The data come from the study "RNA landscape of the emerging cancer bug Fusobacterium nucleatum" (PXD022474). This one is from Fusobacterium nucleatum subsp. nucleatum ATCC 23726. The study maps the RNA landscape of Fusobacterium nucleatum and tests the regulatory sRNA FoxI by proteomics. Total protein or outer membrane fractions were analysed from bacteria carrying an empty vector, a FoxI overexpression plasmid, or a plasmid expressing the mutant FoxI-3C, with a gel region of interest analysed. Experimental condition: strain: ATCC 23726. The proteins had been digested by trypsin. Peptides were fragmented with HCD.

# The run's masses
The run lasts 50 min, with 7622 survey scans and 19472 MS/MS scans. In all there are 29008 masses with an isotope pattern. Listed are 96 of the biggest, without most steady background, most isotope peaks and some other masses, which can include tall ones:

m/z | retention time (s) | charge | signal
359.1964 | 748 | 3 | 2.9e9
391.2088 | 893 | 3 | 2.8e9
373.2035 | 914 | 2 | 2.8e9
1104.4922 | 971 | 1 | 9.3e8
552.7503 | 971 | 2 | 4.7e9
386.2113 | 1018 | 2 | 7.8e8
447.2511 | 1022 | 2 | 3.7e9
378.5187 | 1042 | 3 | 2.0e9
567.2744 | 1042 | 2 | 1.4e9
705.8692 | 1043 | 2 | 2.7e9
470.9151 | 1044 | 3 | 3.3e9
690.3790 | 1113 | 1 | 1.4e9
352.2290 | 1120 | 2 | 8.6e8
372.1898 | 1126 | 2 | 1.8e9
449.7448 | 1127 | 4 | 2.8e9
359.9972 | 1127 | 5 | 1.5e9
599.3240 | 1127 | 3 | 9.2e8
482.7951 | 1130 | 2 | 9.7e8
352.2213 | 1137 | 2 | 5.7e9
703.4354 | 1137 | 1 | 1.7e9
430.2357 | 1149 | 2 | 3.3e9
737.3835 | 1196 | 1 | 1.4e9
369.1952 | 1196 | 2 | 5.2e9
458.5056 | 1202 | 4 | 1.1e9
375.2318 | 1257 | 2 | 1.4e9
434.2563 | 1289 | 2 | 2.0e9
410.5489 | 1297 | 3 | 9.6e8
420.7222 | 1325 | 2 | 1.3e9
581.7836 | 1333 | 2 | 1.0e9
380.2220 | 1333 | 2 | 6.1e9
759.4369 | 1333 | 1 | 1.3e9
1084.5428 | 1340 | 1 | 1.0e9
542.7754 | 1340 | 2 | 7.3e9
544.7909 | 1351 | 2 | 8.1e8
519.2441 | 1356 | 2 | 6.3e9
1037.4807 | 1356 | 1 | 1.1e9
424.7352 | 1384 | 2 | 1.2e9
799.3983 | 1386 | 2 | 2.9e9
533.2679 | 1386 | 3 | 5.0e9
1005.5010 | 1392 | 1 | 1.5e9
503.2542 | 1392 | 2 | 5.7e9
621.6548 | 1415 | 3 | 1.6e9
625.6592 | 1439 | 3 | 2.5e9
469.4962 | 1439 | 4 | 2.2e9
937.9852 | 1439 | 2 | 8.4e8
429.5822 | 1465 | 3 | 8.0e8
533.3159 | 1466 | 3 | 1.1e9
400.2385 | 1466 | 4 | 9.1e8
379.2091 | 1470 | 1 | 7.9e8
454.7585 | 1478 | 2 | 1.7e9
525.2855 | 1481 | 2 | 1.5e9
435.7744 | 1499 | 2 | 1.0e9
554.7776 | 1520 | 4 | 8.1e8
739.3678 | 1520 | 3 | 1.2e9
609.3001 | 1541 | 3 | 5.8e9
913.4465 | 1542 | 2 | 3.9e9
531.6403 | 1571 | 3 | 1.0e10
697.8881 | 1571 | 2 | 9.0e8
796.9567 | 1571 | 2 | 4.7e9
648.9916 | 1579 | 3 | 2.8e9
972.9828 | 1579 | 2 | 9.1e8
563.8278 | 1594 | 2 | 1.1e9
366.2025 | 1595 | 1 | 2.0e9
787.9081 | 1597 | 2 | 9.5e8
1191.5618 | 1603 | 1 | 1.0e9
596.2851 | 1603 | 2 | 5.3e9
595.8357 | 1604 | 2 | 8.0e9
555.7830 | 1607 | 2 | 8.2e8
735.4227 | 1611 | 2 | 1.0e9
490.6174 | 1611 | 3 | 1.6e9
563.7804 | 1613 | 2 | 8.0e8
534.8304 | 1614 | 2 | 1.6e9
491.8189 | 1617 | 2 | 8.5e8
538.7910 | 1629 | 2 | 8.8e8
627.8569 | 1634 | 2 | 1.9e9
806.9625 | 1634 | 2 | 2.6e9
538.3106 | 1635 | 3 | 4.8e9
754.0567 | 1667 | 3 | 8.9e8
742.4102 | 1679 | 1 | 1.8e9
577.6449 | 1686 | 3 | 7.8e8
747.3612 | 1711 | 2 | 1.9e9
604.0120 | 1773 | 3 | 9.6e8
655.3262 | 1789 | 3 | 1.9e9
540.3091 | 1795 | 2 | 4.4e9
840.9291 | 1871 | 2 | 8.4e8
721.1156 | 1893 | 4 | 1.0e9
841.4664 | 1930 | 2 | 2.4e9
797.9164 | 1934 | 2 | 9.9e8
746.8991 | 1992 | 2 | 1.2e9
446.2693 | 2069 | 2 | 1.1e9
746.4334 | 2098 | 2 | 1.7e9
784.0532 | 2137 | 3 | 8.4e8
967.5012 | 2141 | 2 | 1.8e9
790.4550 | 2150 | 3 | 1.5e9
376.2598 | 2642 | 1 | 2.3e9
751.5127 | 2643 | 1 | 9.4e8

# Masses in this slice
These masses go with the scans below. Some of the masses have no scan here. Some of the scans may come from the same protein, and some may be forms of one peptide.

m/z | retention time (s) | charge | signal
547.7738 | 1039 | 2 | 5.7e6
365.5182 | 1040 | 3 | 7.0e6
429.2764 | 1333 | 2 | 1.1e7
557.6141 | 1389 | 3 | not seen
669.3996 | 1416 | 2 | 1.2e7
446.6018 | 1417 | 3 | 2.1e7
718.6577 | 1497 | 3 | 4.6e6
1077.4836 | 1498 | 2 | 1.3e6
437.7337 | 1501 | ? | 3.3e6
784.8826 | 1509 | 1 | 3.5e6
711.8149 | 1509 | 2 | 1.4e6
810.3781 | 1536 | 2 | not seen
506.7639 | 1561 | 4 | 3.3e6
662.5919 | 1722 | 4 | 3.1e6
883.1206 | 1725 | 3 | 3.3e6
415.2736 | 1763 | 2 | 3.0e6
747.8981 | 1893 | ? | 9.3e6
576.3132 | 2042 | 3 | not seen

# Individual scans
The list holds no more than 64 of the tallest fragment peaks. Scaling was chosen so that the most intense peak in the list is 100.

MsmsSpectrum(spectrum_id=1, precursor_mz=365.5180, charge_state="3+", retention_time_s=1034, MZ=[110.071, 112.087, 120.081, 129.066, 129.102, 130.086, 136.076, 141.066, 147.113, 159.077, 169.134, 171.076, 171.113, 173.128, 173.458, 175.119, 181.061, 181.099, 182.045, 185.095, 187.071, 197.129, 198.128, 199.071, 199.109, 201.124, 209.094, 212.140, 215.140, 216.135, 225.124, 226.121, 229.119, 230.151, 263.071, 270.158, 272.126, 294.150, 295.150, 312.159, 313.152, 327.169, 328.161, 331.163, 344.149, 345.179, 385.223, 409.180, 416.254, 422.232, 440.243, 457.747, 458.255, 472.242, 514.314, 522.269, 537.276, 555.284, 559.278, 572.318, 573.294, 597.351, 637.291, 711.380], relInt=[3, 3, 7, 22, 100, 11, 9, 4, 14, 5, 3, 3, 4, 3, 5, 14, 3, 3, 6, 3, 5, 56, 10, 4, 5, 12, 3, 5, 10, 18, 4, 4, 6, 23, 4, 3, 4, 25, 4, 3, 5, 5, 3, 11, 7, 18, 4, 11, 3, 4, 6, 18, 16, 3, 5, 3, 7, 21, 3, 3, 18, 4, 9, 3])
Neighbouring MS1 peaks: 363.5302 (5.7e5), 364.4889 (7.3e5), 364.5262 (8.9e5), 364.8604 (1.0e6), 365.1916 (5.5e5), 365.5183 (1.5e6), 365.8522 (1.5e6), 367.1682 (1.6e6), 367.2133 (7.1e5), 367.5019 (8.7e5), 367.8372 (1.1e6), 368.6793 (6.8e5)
Best candidate: EISKDIDM[Oxidation]K
Confidence in the match: near certain, 99%
From: Glutathione hydrolase proenzyme (ggt, D5REI2)
Ions assigned:
129.102 → y1-18
130.086 → y1-17
147.113 → y1
215.140 → a2
225.124 → b2-18
230.151 → y2-64
294.150 → y2
312.159 → b3-18
313.152 → SKD-18 internal
331.163 → SKD internal
344.149 → DID internal
345.179 → y3-64
409.180 → y3
472.242 → KDID internal
522.269 → y4
555.284 → b5-18
573.294 → b5
637.291 → y5

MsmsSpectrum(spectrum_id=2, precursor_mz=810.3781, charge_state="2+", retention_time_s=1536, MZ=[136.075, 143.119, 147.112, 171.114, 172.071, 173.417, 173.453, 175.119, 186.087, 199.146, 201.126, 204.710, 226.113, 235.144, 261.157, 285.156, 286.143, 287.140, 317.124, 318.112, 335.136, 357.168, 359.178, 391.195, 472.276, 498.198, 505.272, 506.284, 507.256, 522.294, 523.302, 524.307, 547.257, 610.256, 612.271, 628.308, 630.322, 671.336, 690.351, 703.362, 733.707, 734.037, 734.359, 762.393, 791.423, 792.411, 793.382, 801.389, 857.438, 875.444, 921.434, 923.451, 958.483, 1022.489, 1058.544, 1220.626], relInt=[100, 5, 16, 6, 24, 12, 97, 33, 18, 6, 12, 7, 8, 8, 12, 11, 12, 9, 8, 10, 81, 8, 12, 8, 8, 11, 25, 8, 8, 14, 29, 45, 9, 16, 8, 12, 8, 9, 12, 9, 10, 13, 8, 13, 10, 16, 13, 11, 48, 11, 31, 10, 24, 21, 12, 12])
Best candidate: NGYYVTPTLSNDM[Oxidation]K isolated at M+1
Confidence in the match: near certain, 99%
From: Glutathione hydrolase proenzyme (ggt, D5REI2)
Ions assigned:
136.075 → immonium Y
147.112 → y1
172.071 → b2
317.124 → b3-18
318.112 → b3-17
335.136 → b3
498.198 → b4
610.256 → y5
857.438 → y8-64
921.434 → y8
958.483 → y9-64
1022.489 → y9

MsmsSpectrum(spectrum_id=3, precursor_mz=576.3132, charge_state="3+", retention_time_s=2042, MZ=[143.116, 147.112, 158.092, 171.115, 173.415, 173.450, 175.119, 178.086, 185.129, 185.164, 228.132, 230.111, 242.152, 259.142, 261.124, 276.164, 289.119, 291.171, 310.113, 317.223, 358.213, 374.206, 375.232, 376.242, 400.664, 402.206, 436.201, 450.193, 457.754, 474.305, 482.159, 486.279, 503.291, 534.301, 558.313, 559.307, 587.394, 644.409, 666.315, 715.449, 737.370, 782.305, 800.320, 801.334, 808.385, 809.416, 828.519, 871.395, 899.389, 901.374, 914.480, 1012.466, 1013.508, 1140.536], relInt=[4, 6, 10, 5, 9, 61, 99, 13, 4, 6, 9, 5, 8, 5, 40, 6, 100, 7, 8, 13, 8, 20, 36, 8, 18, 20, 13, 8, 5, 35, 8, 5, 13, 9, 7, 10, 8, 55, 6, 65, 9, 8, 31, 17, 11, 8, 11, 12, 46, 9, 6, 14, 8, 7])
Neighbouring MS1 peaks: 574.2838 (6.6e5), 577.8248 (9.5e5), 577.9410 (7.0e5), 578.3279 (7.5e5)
Best candidate: no peptide assigned

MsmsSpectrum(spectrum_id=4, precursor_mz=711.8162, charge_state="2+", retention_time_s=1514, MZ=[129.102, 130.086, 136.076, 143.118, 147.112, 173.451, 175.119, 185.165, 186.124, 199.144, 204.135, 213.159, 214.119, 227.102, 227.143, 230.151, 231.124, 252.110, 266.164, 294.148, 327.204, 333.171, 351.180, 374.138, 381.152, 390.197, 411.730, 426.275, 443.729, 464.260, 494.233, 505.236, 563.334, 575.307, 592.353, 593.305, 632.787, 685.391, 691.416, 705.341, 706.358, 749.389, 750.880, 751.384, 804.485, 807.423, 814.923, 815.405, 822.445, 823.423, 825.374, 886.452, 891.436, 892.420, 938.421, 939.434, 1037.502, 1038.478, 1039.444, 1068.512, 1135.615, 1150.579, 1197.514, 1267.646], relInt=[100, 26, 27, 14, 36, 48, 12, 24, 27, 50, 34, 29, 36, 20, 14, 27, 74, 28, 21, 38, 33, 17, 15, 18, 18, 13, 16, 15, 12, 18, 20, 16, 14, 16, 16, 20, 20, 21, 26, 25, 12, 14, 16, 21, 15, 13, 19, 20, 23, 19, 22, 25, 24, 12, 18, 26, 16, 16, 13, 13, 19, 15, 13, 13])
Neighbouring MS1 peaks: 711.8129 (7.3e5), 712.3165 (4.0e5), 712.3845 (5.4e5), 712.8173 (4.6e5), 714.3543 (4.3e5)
Best candidate: ASPEM[Oxidation]WTVDAN[Deamidated]GK
Confidence in the match: likely, 70%
From: Glutathione hydrolase proenzyme (ggt, D5REI2), if the peptide is right
Ions assigned:
129.102 → y1-18
130.086 → y1-17
147.112 → y1
186.124 → y2-18
204.135 → y2
390.197 → y4
632.787 → y11^2
705.341 → y7
891.436 → y8

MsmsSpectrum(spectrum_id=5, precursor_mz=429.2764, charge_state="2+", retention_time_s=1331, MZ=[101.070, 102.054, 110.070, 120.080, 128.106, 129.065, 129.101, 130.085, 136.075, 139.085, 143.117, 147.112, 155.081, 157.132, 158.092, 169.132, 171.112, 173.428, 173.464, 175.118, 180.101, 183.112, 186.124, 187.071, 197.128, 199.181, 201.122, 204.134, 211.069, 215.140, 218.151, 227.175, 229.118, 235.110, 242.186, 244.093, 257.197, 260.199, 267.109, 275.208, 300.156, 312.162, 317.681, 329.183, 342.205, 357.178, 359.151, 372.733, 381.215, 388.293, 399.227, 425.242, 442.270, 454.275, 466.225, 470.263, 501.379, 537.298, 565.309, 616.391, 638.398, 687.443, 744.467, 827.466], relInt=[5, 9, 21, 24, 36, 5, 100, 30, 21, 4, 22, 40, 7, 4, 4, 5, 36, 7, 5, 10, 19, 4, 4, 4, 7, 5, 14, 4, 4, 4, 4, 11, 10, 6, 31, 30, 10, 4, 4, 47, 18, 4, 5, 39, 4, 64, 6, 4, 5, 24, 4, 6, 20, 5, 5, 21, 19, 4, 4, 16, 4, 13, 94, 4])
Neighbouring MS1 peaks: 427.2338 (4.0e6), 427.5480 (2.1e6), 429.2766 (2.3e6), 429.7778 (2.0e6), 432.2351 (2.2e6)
Best candidate: IGADILKK
Confidence in the match: near certain, 99%
From: Glutathione hydrolase proenzyme (ggt, D5REI2)
Ions assigned:
101.070 → GA-28 internal
129.065 → GA internal
129.101 → y1-18
130.085 → y1-17
143.117 → a2
147.112 → y1
171.112 → b2
187.071 → AD internal
199.181 → IL-28 internal
201.122 → DI-28 internal
227.175 → IL internal
229.118 → DI internal
242.186 → LK internal
244.093 → GAD internal
257.197 → y2-18
275.208 → y2
300.156 → ADI internal
329.183 → a4
342.205 → DIL internal
357.178 → b4
372.733 → y7^2
388.293 → y3
442.270 → a5
470.263 → b5
501.379 → y4
616.391 → y5
687.443 → y6
744.467 → y7

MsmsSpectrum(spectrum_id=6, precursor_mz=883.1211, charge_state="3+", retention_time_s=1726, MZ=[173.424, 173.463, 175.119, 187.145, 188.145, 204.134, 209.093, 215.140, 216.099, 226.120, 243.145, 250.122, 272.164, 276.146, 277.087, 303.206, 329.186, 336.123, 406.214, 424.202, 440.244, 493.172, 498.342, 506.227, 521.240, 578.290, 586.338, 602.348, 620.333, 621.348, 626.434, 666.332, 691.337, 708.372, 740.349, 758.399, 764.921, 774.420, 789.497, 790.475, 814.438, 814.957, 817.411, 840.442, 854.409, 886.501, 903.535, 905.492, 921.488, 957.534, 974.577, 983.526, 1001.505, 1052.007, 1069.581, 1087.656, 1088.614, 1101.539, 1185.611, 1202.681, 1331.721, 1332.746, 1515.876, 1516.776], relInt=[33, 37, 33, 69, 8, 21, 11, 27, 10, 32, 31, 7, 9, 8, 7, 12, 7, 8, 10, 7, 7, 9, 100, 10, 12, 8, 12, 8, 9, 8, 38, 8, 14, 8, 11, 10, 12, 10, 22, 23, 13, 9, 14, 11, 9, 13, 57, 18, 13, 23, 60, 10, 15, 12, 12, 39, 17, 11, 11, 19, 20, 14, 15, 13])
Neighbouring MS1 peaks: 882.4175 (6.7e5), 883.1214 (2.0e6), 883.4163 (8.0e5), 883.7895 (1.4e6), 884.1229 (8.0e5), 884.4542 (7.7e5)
Best candidate: TLNKYDGLYTM[Oxidation]EDLANYKPLIR
Confidence in the match: near certain, 99%
From: Glutathione hydrolase proenzyme (ggt, D5REI2)
Ions assigned:
175.119 → y1
187.145 → a2
188.145 → a2+i
215.140 → b2
243.145 → NK internal
277.087 → M[Oxidation]E internal
329.186 → b3
440.244 → b4-17
498.342 → y4
620.333 → b5
626.434 → y5
789.497 → y6
886.501 → y7-17
903.535 → y7
957.534 → y8-17
974.577 → y8
1087.656 → y9
1202.681 → y10
1331.721 → y11

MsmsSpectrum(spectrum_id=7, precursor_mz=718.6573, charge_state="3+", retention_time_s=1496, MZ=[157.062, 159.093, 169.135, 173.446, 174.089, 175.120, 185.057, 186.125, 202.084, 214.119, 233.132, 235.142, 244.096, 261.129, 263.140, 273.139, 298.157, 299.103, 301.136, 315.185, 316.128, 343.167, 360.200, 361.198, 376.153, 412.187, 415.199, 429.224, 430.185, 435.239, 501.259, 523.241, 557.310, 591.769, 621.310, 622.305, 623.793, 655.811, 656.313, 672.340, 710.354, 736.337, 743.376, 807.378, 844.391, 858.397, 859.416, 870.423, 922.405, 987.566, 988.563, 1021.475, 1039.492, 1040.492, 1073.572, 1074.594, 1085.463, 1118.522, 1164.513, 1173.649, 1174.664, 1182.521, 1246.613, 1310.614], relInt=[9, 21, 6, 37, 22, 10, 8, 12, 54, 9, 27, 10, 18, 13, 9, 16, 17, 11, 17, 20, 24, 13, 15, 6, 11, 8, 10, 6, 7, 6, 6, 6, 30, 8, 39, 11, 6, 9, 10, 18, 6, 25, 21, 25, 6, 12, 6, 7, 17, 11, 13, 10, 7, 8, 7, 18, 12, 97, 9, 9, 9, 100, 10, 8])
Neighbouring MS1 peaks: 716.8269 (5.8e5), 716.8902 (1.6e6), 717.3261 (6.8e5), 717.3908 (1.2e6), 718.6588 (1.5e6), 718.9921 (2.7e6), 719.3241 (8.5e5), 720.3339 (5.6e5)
Best candidate: NSNVENWKPYDAN[Deamidated]GEM[Oxidation]IR
Confidence in the match: near certain, 99%
From: Glutathione hydrolase proenzyme (ggt, D5REI2)
Ions assigned:
159.093 → immonium W
174.089 → a2
175.120 → y1
185.057 → b2-17
186.125 → NV-28 internal
202.084 → b2
214.119 → NV internal
233.132 → M[Oxidation]I-28 internal
244.096 → EN internal
261.129 → M[Oxidation]I internal
299.103 → b3-17
315.185 → WK internal
316.128 → b3
343.167 → NVE internal
376.153 → PYD internal
415.199 → b4
435.239 → y3
557.310 → y5-64
591.769 → y10^2
621.310 → y5
655.811 → y11^2
656.313 → y11^2+i
672.340 → y6-64
736.337 → y6
743.376 → y7-64
807.378 → y7
858.397 → y8-64
922.405 → y8
1085.463 → y9
1118.522 → y10-64
1164.513 → y10-18
1182.521 → y10
1246.613 → y11-64
1310.614 → y11

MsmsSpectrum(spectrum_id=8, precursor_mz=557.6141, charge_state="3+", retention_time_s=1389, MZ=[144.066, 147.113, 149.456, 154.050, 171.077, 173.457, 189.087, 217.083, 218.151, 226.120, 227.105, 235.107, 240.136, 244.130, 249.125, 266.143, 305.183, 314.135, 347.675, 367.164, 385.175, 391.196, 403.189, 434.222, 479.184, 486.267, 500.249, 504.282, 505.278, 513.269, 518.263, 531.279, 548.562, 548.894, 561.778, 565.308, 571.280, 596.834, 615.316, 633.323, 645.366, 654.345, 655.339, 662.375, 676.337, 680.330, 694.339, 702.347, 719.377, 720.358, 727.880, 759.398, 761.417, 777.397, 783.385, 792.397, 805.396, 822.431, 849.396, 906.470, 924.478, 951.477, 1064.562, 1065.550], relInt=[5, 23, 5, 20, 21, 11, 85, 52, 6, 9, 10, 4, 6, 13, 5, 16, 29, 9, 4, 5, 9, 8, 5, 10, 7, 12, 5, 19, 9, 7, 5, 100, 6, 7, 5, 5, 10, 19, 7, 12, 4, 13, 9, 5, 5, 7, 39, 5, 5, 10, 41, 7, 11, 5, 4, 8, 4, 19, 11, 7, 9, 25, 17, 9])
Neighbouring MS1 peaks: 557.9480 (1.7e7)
Best candidate: SEFDKLEKYPESAK
Confidence in the match: near certain, 99%
From: Glutathione hydrolase proenzyme (ggt, D5REI2)
Ions assigned:
147.113 → y1
189.087 → a2
217.083 → b2
218.151 → y2
227.105 → PE internal
244.130 → DK internal
266.143 → y5^2
305.183 → y3
314.135 → PES internal
347.675 → y6^2
385.175 → PESA internal
391.196 → FDK internal
434.222 → y4
479.184 → b4
504.282 → FDKL internal
513.269 → y5-18
518.263 → EKYP internal
531.279 → y5
561.778 → b9-18^2
596.834 → y10^2
654.345 → y11^2
676.337 → y6-18
694.339 → y6
702.347 → b6-18
719.377 → y12-17^2
720.358 → b6
727.880 → y12^2
792.397 → y13^2
822.431 → y7
849.396 → b7
951.477 → y8
1064.562 → y9

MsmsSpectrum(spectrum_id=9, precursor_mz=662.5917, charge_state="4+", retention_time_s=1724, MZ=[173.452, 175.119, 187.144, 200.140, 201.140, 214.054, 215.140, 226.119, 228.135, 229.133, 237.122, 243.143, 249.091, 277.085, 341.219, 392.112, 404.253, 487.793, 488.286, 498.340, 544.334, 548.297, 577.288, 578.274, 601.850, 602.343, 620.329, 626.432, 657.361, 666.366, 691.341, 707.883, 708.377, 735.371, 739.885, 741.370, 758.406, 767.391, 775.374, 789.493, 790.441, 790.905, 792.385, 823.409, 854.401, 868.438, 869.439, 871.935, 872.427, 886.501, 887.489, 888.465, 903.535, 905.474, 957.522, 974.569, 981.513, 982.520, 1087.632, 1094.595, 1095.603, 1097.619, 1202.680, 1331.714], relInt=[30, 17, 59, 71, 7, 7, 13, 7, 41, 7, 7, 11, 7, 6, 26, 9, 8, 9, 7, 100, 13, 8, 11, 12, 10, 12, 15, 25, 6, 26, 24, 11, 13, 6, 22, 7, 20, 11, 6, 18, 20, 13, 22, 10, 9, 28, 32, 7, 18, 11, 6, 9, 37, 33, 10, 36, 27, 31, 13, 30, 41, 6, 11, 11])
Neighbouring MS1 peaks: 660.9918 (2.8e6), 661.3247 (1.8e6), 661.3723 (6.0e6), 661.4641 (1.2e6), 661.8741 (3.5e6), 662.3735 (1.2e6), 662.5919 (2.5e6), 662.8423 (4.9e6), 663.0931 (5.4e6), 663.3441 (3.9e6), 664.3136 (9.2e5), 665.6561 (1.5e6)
Same neutral mass as scan 6, at another charge and at about the same time. The peaks in common include that scan's y1, y4, y5, y6, y7, y8, y10 and y11.
Best candidate: TLNKYDGLYTM[Oxidation]EDLANYKPLIR
Confidence in the match: near certain, 99%
From: Glutathione hydrolase proenzyme (ggt, D5REI2)
Ions assigned:
175.119 → y1
187.144 → a2
200.140 → LN-28 internal
201.140 → LN-28 internal+i
215.140 → b2
228.135 → LN internal
243.143 → NK internal
249.091 → TM[Oxidation] internal
277.085 → M[Oxidation]E internal
392.112 → M[Oxidation]ED internal
487.793 → y8^2
498.340 → y4
544.334 → y9^2
601.850 → y10^2
620.329 → b5
626.432 → y5
657.361 → y11-18^2
666.366 → y11^2
707.883 → y12-64^2
735.371 → b6
739.885 → y12^2
775.374 → b7-17
789.493 → y6
792.385 → b7
871.935 → y14^2
886.501 → y7-17
903.535 → y7
905.474 → b8
974.569 → y8
1202.680 → y10
1331.714 → y11

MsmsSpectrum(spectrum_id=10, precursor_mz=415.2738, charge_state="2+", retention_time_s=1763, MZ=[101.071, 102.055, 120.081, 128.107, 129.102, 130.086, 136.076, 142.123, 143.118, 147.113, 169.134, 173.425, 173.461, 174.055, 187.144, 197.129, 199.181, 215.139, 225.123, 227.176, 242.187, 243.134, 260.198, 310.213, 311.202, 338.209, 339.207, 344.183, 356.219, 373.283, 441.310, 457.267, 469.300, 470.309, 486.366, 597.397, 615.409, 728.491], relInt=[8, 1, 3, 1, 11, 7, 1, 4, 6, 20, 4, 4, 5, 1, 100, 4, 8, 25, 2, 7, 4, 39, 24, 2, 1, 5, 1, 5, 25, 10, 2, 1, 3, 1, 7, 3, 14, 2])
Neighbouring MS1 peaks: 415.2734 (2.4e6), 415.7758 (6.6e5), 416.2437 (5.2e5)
Best candidate: TLEIIIK
Confidence in the match: near certain, 98%
From: Glutathione hydrolase proenzyme (ggt, D5REI2)
Ions assigned:
102.055 → immonium E
129.102 → y1-18
130.086 → y1-17
147.113 → y1
187.144 → a2
197.129 → b2-18
199.181 → II-28 internal
215.139 → b2
225.123 → LE-18 internal
227.176 → II internal
242.187 → y2-18
243.134 → LE internal
260.198 → y2
338.209 → LEI-18 internal
344.183 → b3
356.219 → LEI internal
373.283 → y3
457.267 → b4
469.300 → LEII internal
486.366 → y4
597.397 → y5-18
615.409 → y5
728.491 → y6

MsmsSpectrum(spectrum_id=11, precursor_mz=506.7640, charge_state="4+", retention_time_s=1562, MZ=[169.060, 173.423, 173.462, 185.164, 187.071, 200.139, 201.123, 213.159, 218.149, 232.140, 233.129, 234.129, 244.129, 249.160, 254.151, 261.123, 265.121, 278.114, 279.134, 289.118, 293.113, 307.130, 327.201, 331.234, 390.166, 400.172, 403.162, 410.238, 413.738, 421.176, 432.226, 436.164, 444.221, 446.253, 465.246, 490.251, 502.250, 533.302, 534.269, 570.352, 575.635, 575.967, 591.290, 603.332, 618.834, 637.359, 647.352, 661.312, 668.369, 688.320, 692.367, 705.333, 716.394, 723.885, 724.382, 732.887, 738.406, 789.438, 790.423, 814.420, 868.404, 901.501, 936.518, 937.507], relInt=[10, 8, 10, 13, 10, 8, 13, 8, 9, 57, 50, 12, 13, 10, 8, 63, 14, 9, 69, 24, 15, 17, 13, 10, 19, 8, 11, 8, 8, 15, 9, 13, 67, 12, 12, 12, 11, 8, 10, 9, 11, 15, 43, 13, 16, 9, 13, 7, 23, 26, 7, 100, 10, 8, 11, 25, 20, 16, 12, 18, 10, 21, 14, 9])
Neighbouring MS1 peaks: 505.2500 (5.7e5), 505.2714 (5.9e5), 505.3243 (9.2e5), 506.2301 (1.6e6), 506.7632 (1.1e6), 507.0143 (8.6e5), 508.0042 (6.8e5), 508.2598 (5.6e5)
Best candidate: EGLPYEVGDKFTNKDLAK
Confidence in the match: near certain, 99%
From: Glutathione hydrolase proenzyme (ggt, D5REI2)
Ions assigned:
169.060 → b2-18
187.071 → b2
200.139 → y2-18
201.123 → y2-17
218.149 → y2
331.234 → y3
446.253 → y4
575.635 → y15^3
575.967 → y15^3+i
618.834 → y11^2
668.369 → y12^2
723.885 → y13-18^2
724.382 → y13-17^2
732.887 → y13^2
789.438 → y7
814.420 → y14^2
936.518 → y8

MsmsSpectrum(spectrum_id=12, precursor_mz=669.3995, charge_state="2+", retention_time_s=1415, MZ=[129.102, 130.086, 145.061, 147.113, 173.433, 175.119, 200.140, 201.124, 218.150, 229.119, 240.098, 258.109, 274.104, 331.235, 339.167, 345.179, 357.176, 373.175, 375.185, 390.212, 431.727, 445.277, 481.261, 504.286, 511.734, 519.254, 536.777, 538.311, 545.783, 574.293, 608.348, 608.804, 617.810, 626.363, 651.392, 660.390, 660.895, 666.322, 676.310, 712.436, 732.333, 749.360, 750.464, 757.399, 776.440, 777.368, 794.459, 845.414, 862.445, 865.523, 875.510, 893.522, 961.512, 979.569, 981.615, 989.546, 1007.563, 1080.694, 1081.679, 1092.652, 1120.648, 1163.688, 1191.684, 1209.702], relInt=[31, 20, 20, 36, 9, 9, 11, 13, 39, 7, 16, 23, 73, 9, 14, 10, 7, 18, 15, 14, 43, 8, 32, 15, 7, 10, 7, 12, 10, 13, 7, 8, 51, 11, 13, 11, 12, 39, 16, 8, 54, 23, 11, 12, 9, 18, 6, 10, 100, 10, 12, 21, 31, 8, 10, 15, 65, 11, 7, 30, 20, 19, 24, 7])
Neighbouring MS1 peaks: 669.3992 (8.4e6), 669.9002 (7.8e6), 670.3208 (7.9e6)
Best candidate: EQVIRPAVNLAK
Confidence in the match: near certain, 99%
From: Glutathione hydrolase proenzyme (ggt, D5REI2)
Ions assigned:
129.102 → y1-18
130.086 → y1-17
147.113 → y1
200.140 → y2-18
201.124 → y2-17
218.150 → y2
240.098 → b2-18
258.109 → b2
331.235 → y3
339.167 → b3-18
357.176 → b3
445.277 → y4
504.286 → b9^2
608.348 → b5-18
626.363 → b5
660.390 → prec-18^2
660.895 → prec-18^2+i
712.436 → y7
776.440 → b7-18
794.459 → b7
865.523 → a8
875.510 → b8-18
893.522 → b8
979.569 → a9
981.615 → y9
989.546 → b9-18
1007.563 → b9
1080.694 → y10
1092.652 → a10
1120.648 → b10
1163.688 → a11
1191.684 → b11

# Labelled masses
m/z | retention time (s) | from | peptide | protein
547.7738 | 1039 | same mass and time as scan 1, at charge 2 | EISKDIDM[Oxidation]K | ggt
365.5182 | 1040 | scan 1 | EISKDIDM[Oxidation]K | ggt
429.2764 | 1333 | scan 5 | IGADILKK | ggt
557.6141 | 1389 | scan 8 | SEFDKLEKYPESAK | ggt
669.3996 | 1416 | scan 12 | EQVIRPAVNLAK | ggt
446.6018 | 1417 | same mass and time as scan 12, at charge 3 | EQVIRPAVNLAK | ggt
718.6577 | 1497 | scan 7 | NSNVENWKPYDAN[Deamidated]GEM[Oxidation]IR | ggt
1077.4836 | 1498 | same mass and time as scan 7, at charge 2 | NSNVENWKPYDAN[Deamidated]GEM[Oxidation]IR | ggt
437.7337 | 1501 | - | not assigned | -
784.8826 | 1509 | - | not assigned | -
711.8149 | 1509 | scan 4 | ASPEM[Oxidation]WTVDAN[Deamidated]GK (uncertain) | ggt, if the peptide is right
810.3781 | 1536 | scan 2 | NGYYVTPTLSNDM[Oxidation]K isolated at M+1 | ggt
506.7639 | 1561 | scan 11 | EGLPYEVGDKFTNKDLAK | ggt
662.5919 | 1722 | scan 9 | TLNKYDGLYTM[Oxidation]EDLANYKPLIR | ggt
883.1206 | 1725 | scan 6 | TLNKYDGLYTM[Oxidation]EDLANYKPLIR | ggt
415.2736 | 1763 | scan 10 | TLEIIIK | ggt
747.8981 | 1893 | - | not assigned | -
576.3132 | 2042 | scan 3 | not assigned | -

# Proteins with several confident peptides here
- Scans 1, 2, 5, 6, 7, 8, 9, 10, 11 and 12: 9 peptides of Glutathione hydrolase proenzyme (ggt, D5REI2). These scans cover residues 30-47, 69-76, 177-216, 222-246, 264-285 and 372-380 of its 579 residues. Scan 4 may belong here too.